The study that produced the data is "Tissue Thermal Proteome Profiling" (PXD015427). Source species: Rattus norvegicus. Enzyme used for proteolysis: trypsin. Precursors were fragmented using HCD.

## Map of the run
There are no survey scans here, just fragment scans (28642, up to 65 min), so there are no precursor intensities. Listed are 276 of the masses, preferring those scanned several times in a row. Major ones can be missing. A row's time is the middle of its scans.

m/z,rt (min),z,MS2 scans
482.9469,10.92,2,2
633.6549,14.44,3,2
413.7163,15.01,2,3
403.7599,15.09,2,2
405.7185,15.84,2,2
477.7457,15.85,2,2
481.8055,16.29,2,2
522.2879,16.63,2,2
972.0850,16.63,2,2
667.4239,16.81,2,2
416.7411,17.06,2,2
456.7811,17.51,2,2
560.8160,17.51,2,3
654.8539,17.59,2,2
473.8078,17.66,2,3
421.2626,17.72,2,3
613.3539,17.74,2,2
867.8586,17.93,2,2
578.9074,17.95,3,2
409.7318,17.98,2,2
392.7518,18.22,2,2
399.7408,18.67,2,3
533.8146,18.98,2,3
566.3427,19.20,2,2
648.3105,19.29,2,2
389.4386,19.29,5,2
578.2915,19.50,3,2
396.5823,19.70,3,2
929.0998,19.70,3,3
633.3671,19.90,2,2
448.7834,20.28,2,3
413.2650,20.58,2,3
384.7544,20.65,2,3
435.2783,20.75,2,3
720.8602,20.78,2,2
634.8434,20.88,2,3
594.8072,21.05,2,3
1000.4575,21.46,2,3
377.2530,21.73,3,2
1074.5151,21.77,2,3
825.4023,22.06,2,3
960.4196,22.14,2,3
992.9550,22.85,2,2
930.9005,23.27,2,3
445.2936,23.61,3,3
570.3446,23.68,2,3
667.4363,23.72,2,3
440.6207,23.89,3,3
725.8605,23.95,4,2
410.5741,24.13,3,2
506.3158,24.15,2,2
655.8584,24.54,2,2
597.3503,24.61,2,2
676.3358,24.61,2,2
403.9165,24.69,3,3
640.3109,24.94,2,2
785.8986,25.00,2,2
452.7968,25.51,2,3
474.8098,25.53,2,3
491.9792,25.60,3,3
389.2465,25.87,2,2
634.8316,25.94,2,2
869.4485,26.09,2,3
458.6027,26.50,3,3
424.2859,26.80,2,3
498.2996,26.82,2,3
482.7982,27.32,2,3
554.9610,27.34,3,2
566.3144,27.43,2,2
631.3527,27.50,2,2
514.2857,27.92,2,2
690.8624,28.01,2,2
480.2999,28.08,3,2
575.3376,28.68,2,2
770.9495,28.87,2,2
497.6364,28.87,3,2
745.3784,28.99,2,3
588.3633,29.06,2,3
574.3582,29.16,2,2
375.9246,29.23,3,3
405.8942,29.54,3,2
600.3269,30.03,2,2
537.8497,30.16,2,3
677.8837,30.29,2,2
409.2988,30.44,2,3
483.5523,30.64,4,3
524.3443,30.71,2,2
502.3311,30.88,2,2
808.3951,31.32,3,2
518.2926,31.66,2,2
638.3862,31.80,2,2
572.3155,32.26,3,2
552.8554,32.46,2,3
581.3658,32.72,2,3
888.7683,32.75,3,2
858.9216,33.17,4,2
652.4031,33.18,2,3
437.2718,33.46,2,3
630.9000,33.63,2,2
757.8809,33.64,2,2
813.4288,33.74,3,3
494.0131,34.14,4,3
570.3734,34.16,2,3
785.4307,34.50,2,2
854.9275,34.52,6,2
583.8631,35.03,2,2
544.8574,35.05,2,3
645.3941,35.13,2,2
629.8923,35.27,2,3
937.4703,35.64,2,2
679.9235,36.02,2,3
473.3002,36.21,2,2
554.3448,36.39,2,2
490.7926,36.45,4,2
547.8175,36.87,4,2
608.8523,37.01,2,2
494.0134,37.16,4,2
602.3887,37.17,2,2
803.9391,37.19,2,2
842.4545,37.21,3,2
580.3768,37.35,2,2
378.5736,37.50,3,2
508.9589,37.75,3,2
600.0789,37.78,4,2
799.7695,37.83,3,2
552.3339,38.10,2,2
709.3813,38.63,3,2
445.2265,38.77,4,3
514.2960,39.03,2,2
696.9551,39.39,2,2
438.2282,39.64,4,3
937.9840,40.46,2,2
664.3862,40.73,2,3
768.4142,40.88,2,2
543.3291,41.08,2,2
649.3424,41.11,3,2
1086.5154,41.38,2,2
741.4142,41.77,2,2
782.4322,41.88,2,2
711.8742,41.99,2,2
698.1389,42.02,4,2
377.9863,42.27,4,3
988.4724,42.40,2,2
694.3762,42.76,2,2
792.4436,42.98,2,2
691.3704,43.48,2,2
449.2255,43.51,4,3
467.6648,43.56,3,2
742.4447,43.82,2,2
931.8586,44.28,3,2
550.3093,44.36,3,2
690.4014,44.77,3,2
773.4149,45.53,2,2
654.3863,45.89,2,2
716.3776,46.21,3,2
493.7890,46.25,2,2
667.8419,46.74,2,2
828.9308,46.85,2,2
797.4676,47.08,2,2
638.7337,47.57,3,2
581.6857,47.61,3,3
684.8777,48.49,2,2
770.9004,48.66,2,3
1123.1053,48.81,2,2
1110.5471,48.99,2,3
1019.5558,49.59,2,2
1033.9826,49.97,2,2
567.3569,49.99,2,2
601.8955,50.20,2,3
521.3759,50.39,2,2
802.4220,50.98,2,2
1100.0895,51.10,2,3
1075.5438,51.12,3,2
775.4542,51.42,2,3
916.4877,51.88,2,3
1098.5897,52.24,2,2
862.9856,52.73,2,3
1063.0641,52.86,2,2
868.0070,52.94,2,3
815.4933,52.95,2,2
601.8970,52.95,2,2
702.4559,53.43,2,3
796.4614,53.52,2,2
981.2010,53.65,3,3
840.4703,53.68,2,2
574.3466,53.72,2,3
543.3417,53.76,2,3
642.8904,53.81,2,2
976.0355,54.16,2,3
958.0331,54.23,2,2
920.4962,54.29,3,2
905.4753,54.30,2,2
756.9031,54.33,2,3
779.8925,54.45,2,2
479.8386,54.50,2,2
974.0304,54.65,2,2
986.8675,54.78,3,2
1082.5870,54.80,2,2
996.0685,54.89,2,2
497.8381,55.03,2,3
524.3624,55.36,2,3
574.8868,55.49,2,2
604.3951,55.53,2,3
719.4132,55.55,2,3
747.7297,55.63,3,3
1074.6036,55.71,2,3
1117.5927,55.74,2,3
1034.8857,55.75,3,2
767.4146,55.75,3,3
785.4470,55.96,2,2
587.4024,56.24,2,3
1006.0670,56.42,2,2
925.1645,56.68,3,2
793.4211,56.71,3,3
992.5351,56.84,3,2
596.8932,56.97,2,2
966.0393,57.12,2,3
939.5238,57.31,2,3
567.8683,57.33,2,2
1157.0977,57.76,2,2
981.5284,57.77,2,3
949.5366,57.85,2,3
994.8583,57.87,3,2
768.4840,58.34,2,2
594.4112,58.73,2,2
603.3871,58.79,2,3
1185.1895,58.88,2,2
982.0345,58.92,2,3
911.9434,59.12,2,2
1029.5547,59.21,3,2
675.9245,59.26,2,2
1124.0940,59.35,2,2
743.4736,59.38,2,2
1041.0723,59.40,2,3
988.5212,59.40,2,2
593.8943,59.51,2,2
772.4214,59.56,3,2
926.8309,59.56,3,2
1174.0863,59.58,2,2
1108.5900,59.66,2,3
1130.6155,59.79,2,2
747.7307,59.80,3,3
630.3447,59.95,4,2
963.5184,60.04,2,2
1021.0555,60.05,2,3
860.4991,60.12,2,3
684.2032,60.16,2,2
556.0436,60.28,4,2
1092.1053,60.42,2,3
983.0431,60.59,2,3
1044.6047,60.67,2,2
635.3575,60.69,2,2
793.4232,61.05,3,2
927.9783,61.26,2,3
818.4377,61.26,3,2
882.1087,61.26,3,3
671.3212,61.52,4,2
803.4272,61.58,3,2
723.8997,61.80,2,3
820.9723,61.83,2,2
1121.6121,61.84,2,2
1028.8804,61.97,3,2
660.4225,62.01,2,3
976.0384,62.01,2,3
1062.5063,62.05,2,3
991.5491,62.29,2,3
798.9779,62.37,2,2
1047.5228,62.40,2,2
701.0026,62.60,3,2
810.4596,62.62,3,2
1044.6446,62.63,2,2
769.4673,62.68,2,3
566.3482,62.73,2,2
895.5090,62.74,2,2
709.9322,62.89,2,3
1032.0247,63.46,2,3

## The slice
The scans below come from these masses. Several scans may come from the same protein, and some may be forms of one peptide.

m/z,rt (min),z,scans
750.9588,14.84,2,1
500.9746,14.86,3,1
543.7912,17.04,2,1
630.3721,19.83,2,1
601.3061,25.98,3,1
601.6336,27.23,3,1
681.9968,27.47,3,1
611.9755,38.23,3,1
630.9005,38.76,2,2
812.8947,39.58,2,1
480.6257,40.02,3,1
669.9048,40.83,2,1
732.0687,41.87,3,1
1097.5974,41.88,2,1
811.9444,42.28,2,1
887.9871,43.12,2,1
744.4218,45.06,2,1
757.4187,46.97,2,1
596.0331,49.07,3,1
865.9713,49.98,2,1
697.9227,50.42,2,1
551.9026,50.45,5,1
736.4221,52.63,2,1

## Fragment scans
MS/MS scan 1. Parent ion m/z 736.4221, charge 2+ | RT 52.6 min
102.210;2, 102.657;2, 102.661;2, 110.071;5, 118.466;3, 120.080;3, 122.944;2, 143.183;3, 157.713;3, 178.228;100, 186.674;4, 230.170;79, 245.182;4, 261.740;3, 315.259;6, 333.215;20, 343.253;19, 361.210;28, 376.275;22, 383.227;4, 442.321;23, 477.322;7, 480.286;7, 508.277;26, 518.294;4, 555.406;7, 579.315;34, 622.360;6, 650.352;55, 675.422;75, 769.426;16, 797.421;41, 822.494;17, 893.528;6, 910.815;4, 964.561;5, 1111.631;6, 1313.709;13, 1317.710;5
Sequence: [+229.1629]-MFAAFPTTK[+229.1629] (prob. 99%)
Protein: Hemoglobin subunit alpha-1/2 (Hba1, P01946) (or a close relative)
Fragment matches:
* 230.170 = whole tag
* 675.422 = y4
* 650.352 = b4
* 797.421 = b5
* 579.315 = b3
* 361.210 = b1
* 508.277 = b2
* 376.275 = y1
* 333.215 = a1
* 822.494 = y5
* 769.426 = a5
* 477.322 = y2
* 480.286 = a2
* 893.528 = y6
* 1111.631 = y8
* 622.360 = a4
* 964.561 = y7
* 120.080 = immonium F

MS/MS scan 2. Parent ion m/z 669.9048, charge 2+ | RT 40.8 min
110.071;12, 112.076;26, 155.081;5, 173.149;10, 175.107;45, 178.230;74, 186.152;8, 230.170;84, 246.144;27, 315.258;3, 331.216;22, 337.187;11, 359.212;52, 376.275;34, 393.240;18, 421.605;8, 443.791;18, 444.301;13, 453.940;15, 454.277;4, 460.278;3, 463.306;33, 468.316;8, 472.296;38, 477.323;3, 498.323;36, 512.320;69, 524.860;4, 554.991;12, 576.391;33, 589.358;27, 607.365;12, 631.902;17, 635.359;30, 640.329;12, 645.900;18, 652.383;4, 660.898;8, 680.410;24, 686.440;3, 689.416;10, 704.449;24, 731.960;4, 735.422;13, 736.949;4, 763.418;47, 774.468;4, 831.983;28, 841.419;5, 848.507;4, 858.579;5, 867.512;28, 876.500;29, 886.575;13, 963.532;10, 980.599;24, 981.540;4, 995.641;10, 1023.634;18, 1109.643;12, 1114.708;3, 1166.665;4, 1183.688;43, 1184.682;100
Sequence: [+229.1629]-ELYQLSK[+229.1629] (prob. 99%)
Protein: DNA ligase (Lig3, A6HHE1)
Fragment matches:
* 230.170 = whole tag
* 359.212 = b1
* 763.418 = b4
* 472.296 = b2
* 376.275 = y1
* 463.306 = y2
* 576.391 = y3
* 635.359 = b3
* 876.500 = b5
* 867.512 = y5
* 980.599 = y6
* 704.449 = y4
* 331.216 = a1
* 444.301 = a2
* 735.422 = a4
* 607.365 = a3
* 963.532 = b6
* 660.898 = precursor-H2O++
* 848.507 = a5
* 686.440 = y4-H2O

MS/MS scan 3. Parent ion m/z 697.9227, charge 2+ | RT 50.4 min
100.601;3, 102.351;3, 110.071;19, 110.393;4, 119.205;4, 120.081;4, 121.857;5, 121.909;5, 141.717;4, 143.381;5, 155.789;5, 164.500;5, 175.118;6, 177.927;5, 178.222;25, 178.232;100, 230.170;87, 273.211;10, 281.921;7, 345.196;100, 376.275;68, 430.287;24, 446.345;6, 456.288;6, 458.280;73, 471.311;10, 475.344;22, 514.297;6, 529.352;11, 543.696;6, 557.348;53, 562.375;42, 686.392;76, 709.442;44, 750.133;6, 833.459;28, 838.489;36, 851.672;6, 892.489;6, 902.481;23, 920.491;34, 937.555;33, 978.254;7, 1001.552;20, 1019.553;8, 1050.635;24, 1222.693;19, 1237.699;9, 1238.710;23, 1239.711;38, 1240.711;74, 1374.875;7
Sequence: [+229.1629]-DLVEFSVK[+229.1629] (prob. 90%)
Protein: Lariat debranching enzyme (Dbr1, A6I2E0)
Fragment matches:
* 345.196 = b1
* 230.170 = whole tag
* 686.392 = b4
* 458.280 = b2
* 376.275 = y1
* 557.348 = b3
* 709.442 = y4
* 562.375 = y3
* 838.489 = y5
* 920.491 = b6
* 937.555 = y6
* 833.459 = b5
* 1050.635 = y7
* 430.287 = a2
* 902.481 = b6-H2O
* 475.344 = y2
* 1001.552 = b7-H2O
* 529.352 = a3
* 1019.553 = b7
* 120.081 = immonium F

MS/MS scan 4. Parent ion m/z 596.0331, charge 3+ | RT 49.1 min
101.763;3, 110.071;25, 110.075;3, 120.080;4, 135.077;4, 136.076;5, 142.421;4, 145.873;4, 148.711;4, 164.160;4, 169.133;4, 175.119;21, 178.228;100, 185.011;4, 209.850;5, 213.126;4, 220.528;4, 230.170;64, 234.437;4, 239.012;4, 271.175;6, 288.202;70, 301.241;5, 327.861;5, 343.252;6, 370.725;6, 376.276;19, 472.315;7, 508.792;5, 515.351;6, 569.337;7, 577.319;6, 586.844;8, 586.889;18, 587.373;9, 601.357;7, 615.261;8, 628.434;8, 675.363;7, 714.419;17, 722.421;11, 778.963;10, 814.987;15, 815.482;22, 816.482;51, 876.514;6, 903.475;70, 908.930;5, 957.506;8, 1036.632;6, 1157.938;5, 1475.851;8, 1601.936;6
Sequence: no reliable match

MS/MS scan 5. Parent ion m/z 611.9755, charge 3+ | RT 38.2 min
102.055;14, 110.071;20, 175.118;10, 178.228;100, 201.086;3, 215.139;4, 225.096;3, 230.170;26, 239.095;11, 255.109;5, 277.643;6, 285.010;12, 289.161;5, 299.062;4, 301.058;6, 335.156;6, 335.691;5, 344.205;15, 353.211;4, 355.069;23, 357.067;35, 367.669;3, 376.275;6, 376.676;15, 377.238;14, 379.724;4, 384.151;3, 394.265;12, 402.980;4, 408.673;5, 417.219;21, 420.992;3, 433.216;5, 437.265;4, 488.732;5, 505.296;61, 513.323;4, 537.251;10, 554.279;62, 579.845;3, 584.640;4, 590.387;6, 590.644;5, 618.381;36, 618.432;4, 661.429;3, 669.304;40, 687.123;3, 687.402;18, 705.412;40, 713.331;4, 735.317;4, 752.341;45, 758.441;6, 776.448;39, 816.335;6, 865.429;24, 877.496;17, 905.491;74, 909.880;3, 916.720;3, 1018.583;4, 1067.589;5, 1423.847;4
Sequence: [+229.1629]-FQLSAEIM[+15.9949]DHQNR (prob. 99%)
Protein: FYVE and coiled-coil domain-containing protein 1 (Fyco1, D3Z9D2)
Fragment matches:
* 905.491 = b6
* 554.279 = y4
* 505.296 = b2
* 752.341 = y6-CH4SO
* 669.304 = y5
* 705.412 = b4
* 776.448 = b5
* 618.381 = b3
* 230.170 = whole tag
* 865.429 = y7-CH4SO
* 417.219 = y3
* 110.071 = immonium H
* 687.402 = b4-H2O
* 877.496 = a6
* 376.676 = y6-CH4SO++
* 377.238 = b1
* 102.055 = immonium E
* 175.118 = y1
* 537.251 = y4-NH3
* 335.156 = y5++
* 277.643 = y4++
* 758.441 = b5-H2O
* 590.387 = a3
* 816.335 = y6
* 590.644 = precursor-CH4SO+++
* 289.161 = y2
* 408.673 = y6++
* 1018.583 = b7
* 201.086 = internal-AE

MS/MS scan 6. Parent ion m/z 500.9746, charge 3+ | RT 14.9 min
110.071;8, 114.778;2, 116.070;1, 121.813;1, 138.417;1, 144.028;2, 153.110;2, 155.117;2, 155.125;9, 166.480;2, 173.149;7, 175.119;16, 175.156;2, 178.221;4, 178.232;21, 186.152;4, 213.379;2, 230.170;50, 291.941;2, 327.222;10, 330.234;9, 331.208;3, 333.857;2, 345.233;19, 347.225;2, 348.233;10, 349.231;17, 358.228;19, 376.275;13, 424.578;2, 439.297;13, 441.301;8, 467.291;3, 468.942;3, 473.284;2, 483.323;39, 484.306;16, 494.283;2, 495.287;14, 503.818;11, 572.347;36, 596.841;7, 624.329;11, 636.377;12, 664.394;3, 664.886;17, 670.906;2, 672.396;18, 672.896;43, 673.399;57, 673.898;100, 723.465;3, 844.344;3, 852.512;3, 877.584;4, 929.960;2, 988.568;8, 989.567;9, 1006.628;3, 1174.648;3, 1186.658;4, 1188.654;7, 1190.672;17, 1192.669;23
Sequence: [+229.1629]-QHEGSK[+229.1629]K[+229.1629] (prob. 90%)
Protein: Serine--tRNA ligase, cytoplasmic (Sars1, Q6P799)
Fragment matches:
* 230.170 = whole tag
* 572.347 = y6++
* 358.228 = b1
* 495.287 = b2
* 439.297 = y4++
* 376.275 = y1
* 503.818 = y5++
* 624.329 = b3
* 330.234 = a1
* 110.071 = immonium H
* 877.584 = y4
* 1006.628 = y5
* 467.291 = a2

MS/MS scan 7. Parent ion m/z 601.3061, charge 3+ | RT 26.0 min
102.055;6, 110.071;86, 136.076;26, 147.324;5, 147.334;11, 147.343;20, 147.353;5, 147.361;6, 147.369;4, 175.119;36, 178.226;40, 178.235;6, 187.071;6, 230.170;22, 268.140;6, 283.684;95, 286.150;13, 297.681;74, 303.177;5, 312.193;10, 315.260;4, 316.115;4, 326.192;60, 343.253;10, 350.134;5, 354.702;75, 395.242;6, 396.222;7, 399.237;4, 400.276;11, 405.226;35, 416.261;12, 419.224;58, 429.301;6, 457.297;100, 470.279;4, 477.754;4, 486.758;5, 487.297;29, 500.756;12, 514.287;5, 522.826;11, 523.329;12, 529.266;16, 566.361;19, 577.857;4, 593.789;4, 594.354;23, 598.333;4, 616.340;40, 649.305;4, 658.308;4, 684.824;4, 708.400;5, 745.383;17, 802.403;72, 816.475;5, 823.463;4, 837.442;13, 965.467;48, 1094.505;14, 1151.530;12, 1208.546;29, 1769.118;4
Sequence: [+229.1629]-IGGHGGEYGEEALQR (prob. 99%)
Protein: Hemoglobin subunit alpha-1/2 (Hba1, P01946) (or a close relative)
Fragment matches:
* 457.297 = b3
* 110.071 = immonium H
* 354.702 = b6++
* 297.681 = b4++
* 802.403 = y7
* 326.192 = b5++
* 419.224 = b7++
* 965.467 = y8
* 616.340 = y5
* 175.119 = y1
* 487.297 = y4
* 1208.546 = y11
* 136.076 = immonium Y
* 594.354 = b4
* 230.170 = whole tag
* 566.361 = a4
* 745.383 = y6
* 529.266 = b9++
* 1094.505 = y9
* 286.150 = y2-NH3
* 837.442 = b7
* 500.756 = b8++
* 416.261 = y3
* 1151.530 = y10
* 400.276 = b2
* 343.253 = b1
* 102.055 = immonium E
* 429.301 = a3
* 187.071 = internal-GE
* 303.177 = y2
* 708.400 = b6
* 350.134 = internal-GEY
* 593.789 = b10++
* 598.333 = y5-H2O
* 684.824 = b12-H2O++
* 658.308 = b11++
* 399.237 = y3-NH3
* 649.305 = b11-H2O++
* 315.260 = a1
* 316.115 = internal-GEE

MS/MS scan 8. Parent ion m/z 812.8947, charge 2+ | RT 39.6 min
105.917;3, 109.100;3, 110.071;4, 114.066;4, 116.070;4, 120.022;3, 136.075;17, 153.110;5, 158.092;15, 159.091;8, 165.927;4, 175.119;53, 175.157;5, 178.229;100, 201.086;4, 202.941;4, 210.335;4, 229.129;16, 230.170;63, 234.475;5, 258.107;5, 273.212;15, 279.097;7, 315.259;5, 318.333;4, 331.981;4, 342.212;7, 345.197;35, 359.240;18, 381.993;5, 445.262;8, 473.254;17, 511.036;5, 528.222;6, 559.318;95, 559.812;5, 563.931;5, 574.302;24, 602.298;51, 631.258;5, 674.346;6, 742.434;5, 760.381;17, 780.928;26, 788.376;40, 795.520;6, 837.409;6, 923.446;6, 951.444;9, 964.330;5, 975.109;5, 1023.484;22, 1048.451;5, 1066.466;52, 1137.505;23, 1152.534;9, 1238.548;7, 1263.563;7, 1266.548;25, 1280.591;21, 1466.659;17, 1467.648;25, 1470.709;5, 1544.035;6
Sequence: [+229.1629]-DQEWYDAEIAR (prob. 99%)
Protein: Coiled-coil domain-containing protein 50 (Ccdc50, Q810U0)
Fragment matches:
* 559.318 = y5
* 230.170 = whole tag
* 175.119 = y1
* 1066.466 = b6
* 602.298 = b3
* 788.376 = b4
* 345.197 = b1
* 1266.548 = b8
* 574.302 = a3
* 1137.505 = b7
* 1023.484 = y8
* 1280.591 = y10
* 359.240 = y3
* 136.075 = immonium Y
* 760.381 = a4
* 473.254 = b2
* 229.129 = y2-NH3
* 158.092 = y1-NH3
* 1152.534 = y9
* 951.444 = b5
* 159.091 = immonium W
* 445.262 = a2
* 279.097 = internal-YD
* 1238.548 = a8
* 1263.563 = y10-NH3
* 342.212 = y3-NH3
* 674.346 = y6
* 923.446 = a5
* 837.409 = y7
* 258.107 = internal-QE
* 1048.451 = b6-H2O
* 201.086 = internal-AE

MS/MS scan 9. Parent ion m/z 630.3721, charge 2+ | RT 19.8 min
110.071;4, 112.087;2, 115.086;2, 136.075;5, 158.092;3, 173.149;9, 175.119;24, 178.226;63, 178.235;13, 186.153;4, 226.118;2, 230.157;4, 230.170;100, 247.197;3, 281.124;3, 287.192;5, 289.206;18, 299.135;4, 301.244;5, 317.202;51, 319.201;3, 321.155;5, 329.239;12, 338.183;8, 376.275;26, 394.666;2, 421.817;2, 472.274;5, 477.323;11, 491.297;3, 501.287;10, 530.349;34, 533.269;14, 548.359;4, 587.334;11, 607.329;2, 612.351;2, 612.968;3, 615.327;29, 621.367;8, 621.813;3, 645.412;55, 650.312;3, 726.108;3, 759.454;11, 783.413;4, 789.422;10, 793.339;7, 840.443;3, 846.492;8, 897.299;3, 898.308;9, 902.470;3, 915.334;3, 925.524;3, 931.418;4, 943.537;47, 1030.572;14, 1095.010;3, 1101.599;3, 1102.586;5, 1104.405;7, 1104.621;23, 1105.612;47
Sequence: [+229.1629]-SPSPQGTK[+229.1629] (prob. 55%)
Protein: Proline rich 12 (Prr12, A0A0G2K5M6), if the peptide is right
Fragment matches:
* 230.170 = whole tag
* 317.202 = b1
* 943.537 = y7
* 376.275 = y1
* 289.206 = a1
* 759.454 = y5
* 477.323 = y2
* 501.287 = b3
* 621.367 = precursor-H2O++
* 846.492 = y6
* 472.274 = y7++
* 783.413 = b6
* 925.524 = y7-H2O

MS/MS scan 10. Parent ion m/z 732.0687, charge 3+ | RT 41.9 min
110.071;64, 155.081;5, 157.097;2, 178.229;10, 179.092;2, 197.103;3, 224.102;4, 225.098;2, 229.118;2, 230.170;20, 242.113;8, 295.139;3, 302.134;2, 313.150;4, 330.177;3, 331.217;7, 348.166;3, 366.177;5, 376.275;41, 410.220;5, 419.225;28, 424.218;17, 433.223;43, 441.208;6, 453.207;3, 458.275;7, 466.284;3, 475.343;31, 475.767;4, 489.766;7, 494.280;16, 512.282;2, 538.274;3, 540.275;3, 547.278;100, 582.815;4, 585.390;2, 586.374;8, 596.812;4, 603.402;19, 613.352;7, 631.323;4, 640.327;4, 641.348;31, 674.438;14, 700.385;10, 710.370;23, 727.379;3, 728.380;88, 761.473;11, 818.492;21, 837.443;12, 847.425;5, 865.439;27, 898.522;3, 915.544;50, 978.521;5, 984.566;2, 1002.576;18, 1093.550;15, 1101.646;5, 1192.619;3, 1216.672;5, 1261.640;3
Sequence: [+229.1629]-TYFSHIDVSPGSAQVK[+229.1629] (prob. 99%)
Protein: Hemoglobin subunit alpha-1/2 (Hba1, P01946) (or a close relative)
Fragment matches:
* 547.278 = b7++
* 728.380 = b4
* 110.071 = immonium H
* 915.544 = y7
* 433.223 = b5++
* 376.275 = y1
* 641.348 = b3
* 475.343 = y2
* 865.439 = b5
* 710.370 = b4-H2O
* 818.492 = y6
* 230.170 = whole tag
* 603.402 = y3
* 1002.576 = y8
* 424.218 = b5-H2O++
* 494.280 = b2
* 1093.550 = b7
* 674.438 = y4
* 837.443 = a5
* 761.473 = y5
* 700.385 = a4
* 242.113 = internal-SPG
* 586.374 = y3-NH3
* 613.352 = a3
* 331.217 = b1
* 458.275 = y7++
* 489.766 = b6++
* 441.208 = internal-PGSAQ
* 1216.672 = y10
* 366.177 = internal-HID
* 978.521 = b6
* 155.081 = internal-PG
* 1101.646 = y9
* 847.425 = b5-H2O
* 631.323 = b9-H2O++
* 640.327 = b9++
* 313.150 = internal-PGSA
* 596.812 = b8++
* 224.102 = internal-SPG-H2O
* 538.274 = b7-H2O++
* 197.103 = internal-SH-CO
* 898.522 = y7-NH3
* 453.207 = internal-SHID
* 466.284 = a2
* 540.275 = internal-PGSAQV
* 1192.619 = b8
* 1261.640 = b9-H2O
* 585.390 = y3-H2O
* 302.134 = internal-DVS
* 225.098 = internal-SH
* 984.566 = y8-H2O
* 229.118 = internal-ID

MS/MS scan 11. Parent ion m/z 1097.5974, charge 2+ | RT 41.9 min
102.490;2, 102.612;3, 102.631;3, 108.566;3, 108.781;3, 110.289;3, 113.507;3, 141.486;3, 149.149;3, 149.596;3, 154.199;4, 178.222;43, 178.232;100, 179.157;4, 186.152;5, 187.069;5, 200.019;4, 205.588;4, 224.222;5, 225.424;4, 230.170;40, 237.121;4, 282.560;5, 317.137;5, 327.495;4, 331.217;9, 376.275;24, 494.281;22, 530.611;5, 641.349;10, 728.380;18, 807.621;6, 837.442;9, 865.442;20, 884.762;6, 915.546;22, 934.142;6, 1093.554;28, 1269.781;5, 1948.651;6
Same neutral mass as scan 10, in a different charge state and at about the same time. Recurring here: scan 10's b1, b2, b3, b4, b5, b7, y1 and y7.
Sequence: [+229.1629]-TYFSHIDVSPGSAQVK[+229.1629] (prob. 99%)
Protein: Hemoglobin subunit alpha-1/2 (Hba1, P01946) (or a close relative)
Fragment matches:
* 230.170 = whole tag
* 1093.554 = b7
* 376.275 = y1
* 915.546 = y7
* 494.281 = b2
* 865.442 = b5
* 728.380 = b4
* 641.349 = b3
* 331.217 = b1
* 837.442 = a5

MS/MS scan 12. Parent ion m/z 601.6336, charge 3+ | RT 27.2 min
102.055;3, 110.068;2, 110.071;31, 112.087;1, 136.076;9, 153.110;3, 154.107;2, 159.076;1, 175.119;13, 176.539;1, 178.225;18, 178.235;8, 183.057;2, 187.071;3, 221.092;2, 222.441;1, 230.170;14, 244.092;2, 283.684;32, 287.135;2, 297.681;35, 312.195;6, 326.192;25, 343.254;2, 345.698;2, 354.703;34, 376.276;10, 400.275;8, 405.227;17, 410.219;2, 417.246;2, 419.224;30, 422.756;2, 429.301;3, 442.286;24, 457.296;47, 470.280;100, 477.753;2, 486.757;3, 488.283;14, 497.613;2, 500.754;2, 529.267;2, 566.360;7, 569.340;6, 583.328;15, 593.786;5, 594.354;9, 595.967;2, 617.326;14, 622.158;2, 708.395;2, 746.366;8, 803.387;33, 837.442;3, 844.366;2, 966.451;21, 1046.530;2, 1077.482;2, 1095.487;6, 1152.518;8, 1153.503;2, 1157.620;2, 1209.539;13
Compared with scan 7, this peptide measures about 0.98 Da heavier. The peaks in common include scan 7's b6, b6++, b7, b7++, b8++, b9++, b10++ and y1. Shifted by that mass: scan 7's y3 to 417.246, y4 to 488.283, y5 to 617.326, y6 to 746.366, y7 to 803.387.
Sequence: [+229.1629]-IGGHGGEYGEEALQ[+0.9840]R (prob. 99%)
Protein: Hemoglobin subunit alpha-1/2 (Hba1, P01946) (or a close relative)
Fragment matches:
* 457.296 = b3
* 297.681 = b4++
* 354.703 = b6++
* 803.387 = y7
* 110.071 = immonium H
* 419.224 = b7++
* 326.192 = b5++
* 966.451 = y8
* 488.283 = y4
* 230.170 = whole tag
* 617.326 = y5
* 1209.539 = y11
* 175.119 = y1
* 136.076 = immonium Y
* 594.354 = b4
* 400.275 = b2
* 746.366 = y6
* 1152.518 = y10
* 566.360 = a4
* 1095.487 = y9
* 593.786 = b10++
* 187.071 = internal-GE
* 102.055 = immonium E
* 837.442 = b7
* 429.301 = a3
* 417.246 = y3
* 244.092 = internal-GGE
* 708.395 = b6
* 1077.482 = y9-H2O
* 345.698 = b6-H2O++
* 343.254 = b1
* 500.754 = b8++
* 221.092 = internal-YG
* 410.219 = b7-H2O++
* 529.267 = b9++
* 287.135 = y2-NH3
* 112.087 = immonium R-NH3
* 159.076 = internal-GE-CO

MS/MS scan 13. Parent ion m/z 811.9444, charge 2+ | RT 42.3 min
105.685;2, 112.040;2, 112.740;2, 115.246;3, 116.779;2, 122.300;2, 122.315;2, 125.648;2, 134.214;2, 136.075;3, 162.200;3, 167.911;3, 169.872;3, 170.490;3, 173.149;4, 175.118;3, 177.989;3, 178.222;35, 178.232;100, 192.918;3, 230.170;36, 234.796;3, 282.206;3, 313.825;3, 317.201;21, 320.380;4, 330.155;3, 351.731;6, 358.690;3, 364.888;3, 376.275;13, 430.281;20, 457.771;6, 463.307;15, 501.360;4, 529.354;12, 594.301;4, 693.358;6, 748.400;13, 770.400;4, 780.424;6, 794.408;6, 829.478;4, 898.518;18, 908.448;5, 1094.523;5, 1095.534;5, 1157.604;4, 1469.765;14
Sequence: [+229.1629]-SLVWNTDDSK[+229.1629] (prob. 99%)
Protein: Cilia and flagella associated protein 57 (Cfap57, A0A8I6AFR3)
Fragment matches:
* 230.170 = whole tag
* 317.201 = b1
* 430.281 = b2
* 463.307 = y2
* 376.275 = y1
* 529.354 = b3
* 693.358 = y4
* 794.408 = y5
* 1095.534 = y7 iso1
* 908.448 = y6
* 1094.523 = y7
* 829.478 = b5
* 501.360 = a3

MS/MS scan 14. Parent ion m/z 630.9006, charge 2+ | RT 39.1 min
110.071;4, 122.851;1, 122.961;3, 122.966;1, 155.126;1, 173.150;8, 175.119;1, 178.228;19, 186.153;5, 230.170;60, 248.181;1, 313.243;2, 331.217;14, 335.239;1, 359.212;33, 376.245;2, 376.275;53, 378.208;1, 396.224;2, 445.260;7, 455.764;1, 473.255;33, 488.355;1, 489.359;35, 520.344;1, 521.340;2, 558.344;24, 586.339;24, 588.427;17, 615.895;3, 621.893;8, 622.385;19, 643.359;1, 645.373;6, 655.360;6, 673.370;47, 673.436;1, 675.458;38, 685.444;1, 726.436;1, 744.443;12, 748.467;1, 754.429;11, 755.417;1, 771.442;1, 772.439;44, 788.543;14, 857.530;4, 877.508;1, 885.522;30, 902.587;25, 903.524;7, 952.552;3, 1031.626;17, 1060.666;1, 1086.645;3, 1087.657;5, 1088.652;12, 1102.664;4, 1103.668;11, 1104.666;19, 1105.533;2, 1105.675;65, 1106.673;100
Sequence: [+229.1629]-ENLSVIK[+229.1629] (prob. 99%)
Protein: UDP-glucose glycoprotein glucosyltransferase 2 (ENSRNOG00000063112, A0A8I6AAP2)
Fragment matches:
* 230.170 = whole tag
* 376.275 = y1
* 673.370 = b4
* 772.439 = b5
* 675.458 = y4
* 489.359 = y2
* 473.255 = b2
* 359.212 = b1
* 885.522 = b6
* 902.587 = y6
* 558.344 = a3
* 586.339 = b3
* 622.385 = precursor-NH3++
* 588.427 = y3
* 331.217 = a1
* 788.543 = y5
* 744.443 = a5
* 754.429 = b5-H2O
* 621.893 = precursor-H2O++
* 445.260 = a2
* 645.373 = a4
* 655.360 = b4-H2O
* 857.530 = a6
* 755.417 = b5-NH3

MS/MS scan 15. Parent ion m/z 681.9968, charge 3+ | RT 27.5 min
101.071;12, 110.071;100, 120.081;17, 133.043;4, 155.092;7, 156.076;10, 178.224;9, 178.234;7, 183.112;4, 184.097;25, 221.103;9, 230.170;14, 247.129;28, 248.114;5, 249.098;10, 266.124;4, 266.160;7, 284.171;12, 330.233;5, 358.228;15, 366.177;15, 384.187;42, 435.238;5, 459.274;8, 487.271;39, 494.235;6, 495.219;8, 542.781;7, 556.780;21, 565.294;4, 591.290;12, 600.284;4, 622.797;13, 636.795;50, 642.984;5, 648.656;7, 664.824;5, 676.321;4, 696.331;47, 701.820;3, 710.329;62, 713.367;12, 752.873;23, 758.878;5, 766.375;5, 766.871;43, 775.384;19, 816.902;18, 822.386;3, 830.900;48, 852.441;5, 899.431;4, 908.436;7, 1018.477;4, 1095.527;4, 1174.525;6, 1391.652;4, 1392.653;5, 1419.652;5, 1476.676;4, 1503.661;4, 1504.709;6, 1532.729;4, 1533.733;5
Sequence: unidentified

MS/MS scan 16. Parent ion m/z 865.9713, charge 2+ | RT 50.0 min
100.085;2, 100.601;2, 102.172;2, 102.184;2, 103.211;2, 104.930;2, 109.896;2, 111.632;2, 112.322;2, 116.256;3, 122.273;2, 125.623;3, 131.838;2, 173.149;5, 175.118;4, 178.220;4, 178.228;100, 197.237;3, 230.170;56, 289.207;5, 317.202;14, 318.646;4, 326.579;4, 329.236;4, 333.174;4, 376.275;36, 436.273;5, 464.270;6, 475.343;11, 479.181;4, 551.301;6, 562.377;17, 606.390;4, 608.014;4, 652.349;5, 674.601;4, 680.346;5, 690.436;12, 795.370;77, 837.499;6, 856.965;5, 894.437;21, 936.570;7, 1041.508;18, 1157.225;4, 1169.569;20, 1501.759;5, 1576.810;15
Sequence: [+229.1629]-SFSEDVFQSVK[+229.1629] (prob. 99%)
Protein: Similar to A-kinase anchor protein 11 (Protein kinase A-anchoring protein 11) (PRKA11) (A kinase anchor protein 220 kDa) (AKAP 220) (HAKAP220) (Akap11, A6HTX6)
Fragment matches:
* 795.370 = b5
* 230.170 = whole tag
* 376.275 = y1
* 894.437 = b6
* 1169.569 = b8
* 1041.508 = b7
* 562.377 = y3
* 317.202 = b1
* 690.436 = y4
* 475.343 = y2
* 936.570 = y6
* 837.499 = y5
* 464.270 = b2
* 551.301 = b3
* 652.349 = a4
* 856.965 = precursor-H2O++
* 680.346 = b4
* 289.207 = a1
* 436.273 = a2

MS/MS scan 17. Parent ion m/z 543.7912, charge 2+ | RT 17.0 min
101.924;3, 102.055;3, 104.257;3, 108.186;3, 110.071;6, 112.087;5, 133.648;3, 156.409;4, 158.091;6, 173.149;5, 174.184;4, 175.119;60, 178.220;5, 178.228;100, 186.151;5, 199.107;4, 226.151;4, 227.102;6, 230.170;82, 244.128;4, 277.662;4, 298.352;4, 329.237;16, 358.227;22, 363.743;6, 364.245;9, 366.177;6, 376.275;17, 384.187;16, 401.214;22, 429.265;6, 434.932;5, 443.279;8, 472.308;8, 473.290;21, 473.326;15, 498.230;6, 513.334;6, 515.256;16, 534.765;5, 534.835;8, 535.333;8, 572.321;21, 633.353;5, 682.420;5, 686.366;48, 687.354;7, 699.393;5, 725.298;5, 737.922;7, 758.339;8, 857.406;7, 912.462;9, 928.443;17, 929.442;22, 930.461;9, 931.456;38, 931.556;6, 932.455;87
Sequence: [+229.1629]-VNENPER (prob. 90%)
Protein: Tyrosine-protein kinase Mer (Mertk, P57097)
Fragment matches:
* 230.170 = whole tag
* 175.119 = y1
* 686.366 = b4
* 401.214 = y3
* 572.321 = b3
* 384.187 = y3-NH3
* 515.256 = y4
* 329.237 = b1
* 912.462 = b6
* 758.339 = y6
* 443.279 = b2
* 498.230 = y4-NH3
* 158.091 = y1-NH3
* 112.087 = immonium R-NH3
* 102.055 = immonium E

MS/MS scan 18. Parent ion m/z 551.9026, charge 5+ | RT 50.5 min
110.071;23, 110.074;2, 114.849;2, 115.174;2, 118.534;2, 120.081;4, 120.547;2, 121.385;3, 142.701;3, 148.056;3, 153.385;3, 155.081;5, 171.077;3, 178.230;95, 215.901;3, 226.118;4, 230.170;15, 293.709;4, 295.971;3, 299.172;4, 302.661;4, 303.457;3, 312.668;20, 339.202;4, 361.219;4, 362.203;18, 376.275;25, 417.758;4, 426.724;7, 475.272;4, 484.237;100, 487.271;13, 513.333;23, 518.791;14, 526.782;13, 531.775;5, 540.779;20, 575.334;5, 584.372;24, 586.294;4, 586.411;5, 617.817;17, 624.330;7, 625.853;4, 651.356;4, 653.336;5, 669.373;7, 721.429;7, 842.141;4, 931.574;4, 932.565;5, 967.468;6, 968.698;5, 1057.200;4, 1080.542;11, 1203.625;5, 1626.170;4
Sequence: [+229.1629]-AADHVEDLPGALSTLSDLHAHK[+229.1629] (prob. 99%)
Protein: Hemoglobin subunit alpha-1/2 (Hba1, P01946) (or a close relative)
Fragment matches:
* 484.237 = b7++
* 376.275 = y1
* 584.372 = y3
* 513.333 = y2
* 110.071 = immonium H
* 312.668 = b4++
* 540.779 = b8++
* 362.203 = b5++
* 617.817 = b10++
* 230.170 = whole tag
* 518.791 = y7++
* 487.271 = b3
* 1080.542 = b8
* 669.373 = y10++
* 721.429 = y4
* 426.724 = b6++
* 624.330 = b4
* 967.468 = b7
* 575.334 = y8++
* 531.775 = b8-H2O++
* 653.336 = b11++
* 155.081 = internal-PG
* 625.853 = y9++
* 475.272 = y6++
* 417.758 = y5++
* 226.118 = internal-PGA
* 339.202 = internal-LPGA
* 361.219 = y4++

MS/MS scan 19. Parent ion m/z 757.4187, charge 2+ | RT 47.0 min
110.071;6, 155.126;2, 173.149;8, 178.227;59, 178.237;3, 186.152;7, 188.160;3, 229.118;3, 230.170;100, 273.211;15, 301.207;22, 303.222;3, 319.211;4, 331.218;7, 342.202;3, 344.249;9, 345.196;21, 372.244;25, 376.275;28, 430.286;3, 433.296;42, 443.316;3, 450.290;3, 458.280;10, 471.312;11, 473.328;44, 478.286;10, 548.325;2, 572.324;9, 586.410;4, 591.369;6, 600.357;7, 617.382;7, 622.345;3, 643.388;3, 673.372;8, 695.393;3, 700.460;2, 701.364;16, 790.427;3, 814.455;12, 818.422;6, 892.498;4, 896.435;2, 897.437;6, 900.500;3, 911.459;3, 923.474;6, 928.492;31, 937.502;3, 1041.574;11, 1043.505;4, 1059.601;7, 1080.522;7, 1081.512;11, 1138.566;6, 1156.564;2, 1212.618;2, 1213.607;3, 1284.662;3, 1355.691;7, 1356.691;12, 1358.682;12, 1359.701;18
Sequence: [+229.1629]-TFLATEMDK[+229.1629] (prob. 90%)
Protein: UDP-glucose glycoprotein glucosyltransferase 2 (ENSRNOG00000063112, A0A8I6AAP2)
Fragment matches:
* 230.170 = whole tag
* 376.275 = y1
* 478.286 = b2
* 331.218 = b1
* 923.474 = y6
* 591.369 = b3
* 1138.566 = b8
* 892.498 = b6
* 450.290 = a2
* 622.345 = y3
* 303.222 = a1

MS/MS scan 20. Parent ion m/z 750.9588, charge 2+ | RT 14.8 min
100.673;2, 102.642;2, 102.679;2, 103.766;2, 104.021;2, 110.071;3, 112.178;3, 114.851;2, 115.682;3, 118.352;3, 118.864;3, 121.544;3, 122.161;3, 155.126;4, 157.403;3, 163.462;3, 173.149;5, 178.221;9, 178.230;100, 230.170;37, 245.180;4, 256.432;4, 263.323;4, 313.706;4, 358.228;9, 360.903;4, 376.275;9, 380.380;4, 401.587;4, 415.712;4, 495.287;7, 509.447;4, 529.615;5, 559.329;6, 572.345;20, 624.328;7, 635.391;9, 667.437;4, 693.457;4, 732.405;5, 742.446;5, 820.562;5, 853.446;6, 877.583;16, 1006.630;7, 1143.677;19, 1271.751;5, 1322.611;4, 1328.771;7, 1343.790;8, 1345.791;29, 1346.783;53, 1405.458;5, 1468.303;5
The same neutral mass as scan 6, at another charge and at about the same time. Recurring here: that scan's b1, b2, b3, y1, y4, y5 and y6++.
Sequence: [+229.1629]-QHEGSK[+229.1629]K[+229.1629] (prob. 98%)
Protein: Serine--tRNA ligase, cytoplasmic (Sars1, Q6P799)
Fragment matches:
* 230.170 = whole tag
* 572.345 = y6++
* 1143.677 = y6
* 877.583 = y4
* 376.275 = y1
* 358.228 = b1
* 1006.630 = y5
* 624.328 = b3
* 495.287 = b2
* 742.446 = precursor-NH3++
* 820.562 = y3
* 110.071 = immonium H

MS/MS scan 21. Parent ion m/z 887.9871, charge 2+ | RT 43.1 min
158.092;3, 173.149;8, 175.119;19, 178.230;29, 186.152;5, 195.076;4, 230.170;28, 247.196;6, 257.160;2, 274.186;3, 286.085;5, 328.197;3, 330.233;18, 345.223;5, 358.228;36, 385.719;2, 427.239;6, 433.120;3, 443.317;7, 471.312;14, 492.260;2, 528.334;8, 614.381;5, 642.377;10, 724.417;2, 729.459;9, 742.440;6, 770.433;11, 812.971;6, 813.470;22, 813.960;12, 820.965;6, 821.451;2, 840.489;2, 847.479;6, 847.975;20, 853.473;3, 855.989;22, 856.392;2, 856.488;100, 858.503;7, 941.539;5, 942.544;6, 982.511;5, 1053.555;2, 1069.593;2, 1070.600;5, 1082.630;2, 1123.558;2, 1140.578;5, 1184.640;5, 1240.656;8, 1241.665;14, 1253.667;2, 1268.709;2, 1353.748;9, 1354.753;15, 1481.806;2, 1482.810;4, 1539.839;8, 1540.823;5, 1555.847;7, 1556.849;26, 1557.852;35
Sequence: [+229.1629]-QLGNQM[+15.9949]EASLLAVR (prob. 99%)
Protein: FYVE and coiled-coil domain-containing protein 1 (Fyco1, D3Z9D2)
Fragment matches:
* 358.228 = b1
* 230.170 = whole tag
* 855.989 = precursor-CH4SO++
* 175.119 = y1
* 330.233 = a1
* 471.312 = b2
* 770.433 = b5
* 642.377 = b4
* 729.459 = y7
* 1353.748 = y13-CH4SO
* 1240.656 = y12-CH4SO
* 528.334 = b3
* 443.317 = a2
* 858.503 = y8
* 942.544 = y9-CH4SO iso1
* 742.440 = a5
* 345.223 = y3
* 941.539 = y9-CH4SO
* 1140.578 = b9-CH4SO
* 982.511 = b7-CH4SO
* 614.381 = a4
* 158.092 = y1-NH3
* 328.197 = y3-NH3
* 853.473 = b6-CH4SO
* 274.186 = y2
* 257.160 = y2-NH3
* 1253.667 = b10-CH4SO
* 1069.593 = y10-CH4SO
* 1053.555 = b8-CH4SO
* 840.489 = y8-H2O

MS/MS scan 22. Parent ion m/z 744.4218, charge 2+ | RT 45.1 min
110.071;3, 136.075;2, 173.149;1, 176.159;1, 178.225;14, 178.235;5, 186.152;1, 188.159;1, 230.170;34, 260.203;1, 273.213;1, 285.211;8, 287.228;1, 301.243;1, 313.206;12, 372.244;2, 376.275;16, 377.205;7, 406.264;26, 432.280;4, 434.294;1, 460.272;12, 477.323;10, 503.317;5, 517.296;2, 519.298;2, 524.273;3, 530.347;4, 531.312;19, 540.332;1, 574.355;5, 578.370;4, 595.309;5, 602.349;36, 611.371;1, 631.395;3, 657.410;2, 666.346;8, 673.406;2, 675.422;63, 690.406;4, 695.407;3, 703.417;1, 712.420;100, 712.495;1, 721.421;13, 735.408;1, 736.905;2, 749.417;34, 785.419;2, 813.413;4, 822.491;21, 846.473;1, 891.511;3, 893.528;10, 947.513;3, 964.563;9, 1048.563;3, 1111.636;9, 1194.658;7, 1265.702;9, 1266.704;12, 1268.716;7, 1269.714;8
Against scan 1, the neutral mass is about 16.00 Da heavier. The peaks in common include that scan's y1, y2, y4, y5, y6, y7 and y8. Shifted by that mass: scan 1's b1 to 377.205, b2 to 524.273, b3 to 595.309, b4 to 666.346, b5 to 813.413.
Sequence: [+229.1629]-M[+15.9949]FAAFPTTK[+229.1629] (prob. 99%)
Protein: Hemoglobin subunit alpha-1/2 (Hba1, P01946) (or a close relative)
Fragment matches:
* 712.420 = precursor-CH4SO++
* 675.422 = y4
* 602.349 = b4-CH4SO
* 230.170 = whole tag
* 749.417 = b5-CH4SO
* 822.491 = y5
* 531.312 = b3-CH4SO
* 376.275 = y1
* 460.272 = b2-CH4SO
* 477.323 = y2
* 893.528 = y6
* 964.563 = y7
* 1111.636 = y8
* 666.346 = b4
* 377.205 = b1
* 595.309 = b3
* 578.370 = y3
* 813.413 = b5
* 524.273 = b2
* 1048.563 = b8-CH4SO
* 947.513 = b7-CH4SO
* 785.419 = a5
* 657.410 = y4-H2O
* 735.408 = precursor-H2O++
* 846.473 = b6-CH4SO

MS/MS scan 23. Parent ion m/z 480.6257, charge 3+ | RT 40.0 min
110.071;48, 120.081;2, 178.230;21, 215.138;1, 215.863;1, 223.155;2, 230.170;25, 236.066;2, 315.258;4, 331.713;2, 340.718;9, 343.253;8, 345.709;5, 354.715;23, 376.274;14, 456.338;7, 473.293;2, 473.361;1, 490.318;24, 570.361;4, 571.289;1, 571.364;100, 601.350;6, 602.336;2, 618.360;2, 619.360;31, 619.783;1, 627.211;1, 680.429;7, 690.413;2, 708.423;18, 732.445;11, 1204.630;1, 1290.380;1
Sequence: [+229.1629]-LLDHLENK[+229.1629] (prob. 99%)
Protein: UDP-glucose glycoprotein glucosyltransferase 2 (ENSRNOG00000063112, A0A8I6AAP2)
Fragment matches:
* 571.364 = b3
* 110.071 = immonium H
* 619.360 = y3
* 230.170 = whole tag
* 490.318 = y2
* 354.715 = b4++
* 708.423 = b4
* 376.274 = y1
* 732.445 = y4
* 343.253 = b1
* 680.429 = a4
* 456.338 = b2
* 601.350 = y3-H2O
* 345.709 = b4-H2O++
* 315.258 = a1
* 690.413 = b4-H2O
* 602.336 = y3-NH3
* 473.293 = y2-NH3

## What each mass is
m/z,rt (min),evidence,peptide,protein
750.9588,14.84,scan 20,[+229.1629]-QHEGSK[+229.1629]K[+229.1629],Sars1
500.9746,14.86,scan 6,[+229.1629]-QHEGSK[+229.1629]K[+229.1629],Sars1
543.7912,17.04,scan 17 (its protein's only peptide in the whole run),[+229.1629]-VNENPER,Mertk (rests on one peptide)
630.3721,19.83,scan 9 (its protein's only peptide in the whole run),[+229.1629]-SPSPQGTK[+229.1629] (uncertain),"Prr12, if the peptide is right (rests on one peptide)"
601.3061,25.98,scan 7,[+229.1629]-IGGHGGEYGEEALQR,Hba1 (or a close relative)
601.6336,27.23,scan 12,[+229.1629]-IGGHGGEYGEEALQ[+0.9840]R,Hba1 (or a close relative)
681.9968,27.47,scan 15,unlabelled,-
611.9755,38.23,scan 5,[+229.1629]-FQLSAEIM[+15.9949]DHQNR,Fyco1
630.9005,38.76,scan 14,[+229.1629]-ENLSVIK[+229.1629],UDP-glucose glycoprotein glucosyltransferase 2 (A0A8I6AAP2)
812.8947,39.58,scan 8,[+229.1629]-DQEWYDAEIAR,Ccdc50
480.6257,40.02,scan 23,[+229.1629]-LLDHLENK[+229.1629],UDP-glucose glycoprotein glucosyltransferase 2 (A0A8I6AAP2)
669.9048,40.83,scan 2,[+229.1629]-ELYQLSK[+229.1629],Lig3
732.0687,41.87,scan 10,[+229.1629]-TYFSHIDVSPGSAQVK[+229.1629],Hba1 (or a close relative)
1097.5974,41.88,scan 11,[+229.1629]-TYFSHIDVSPGSAQVK[+229.1629],Hba1 (or a close relative)
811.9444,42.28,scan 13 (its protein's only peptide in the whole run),[+229.1629]-SLVWNTDDSK[+229.1629],Cfap57 (rests on one peptide)
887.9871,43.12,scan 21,[+229.1629]-QLGNQM[+15.9949]EASLLAVR,Fyco1
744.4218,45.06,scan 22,[+229.1629]-M[+15.9949]FAAFPTTK[+229.1629],Hba1 (or a close relative)
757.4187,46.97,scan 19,[+229.1629]-TFLATEMDK[+229.1629],UDP-glucose glycoprotein glucosyltransferase 2 (A0A8I6AAP2)
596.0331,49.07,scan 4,unlabelled,-
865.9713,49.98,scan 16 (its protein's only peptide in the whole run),[+229.1629]-SFSEDVFQSVK[+229.1629],Akap11 (rests on one peptide)
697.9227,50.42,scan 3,[+229.1629]-DLVEFSVK[+229.1629],Dbr1
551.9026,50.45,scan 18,[+229.1629]-AADHVEDLPGALSTLSDLHAHK[+229.1629],Hba1 (or a close relative)
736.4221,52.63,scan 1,[+229.1629]-MFAAFPTTK[+229.1629],Hba1 (or a close relative)

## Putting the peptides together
- Scans 1, 7, 10, 11, 12, 18 and 22: 4 peptides of Hemoglobin subunit alpha-1/2 (Hba1, P01946). These scans cover residues 18-57 and 70-91 of its 142 residues.
- Scans 5 and 21: 2 peptides of FYVE and coiled-coil domain-containing protein 1 (Fyco1, D3Z9D2). These scans cover residues 650-663 and 978-990 of its 1451 residues.
- Scans 14, 19 and 23: 3 peptides of UDP-glucose glycoprotein glucosyltransferase 2 (ENSRNOG00000063112, A0A8I6AAP2). These scans cover residues 836-844, 955-961 and 1503-1510 of its 1519 residues.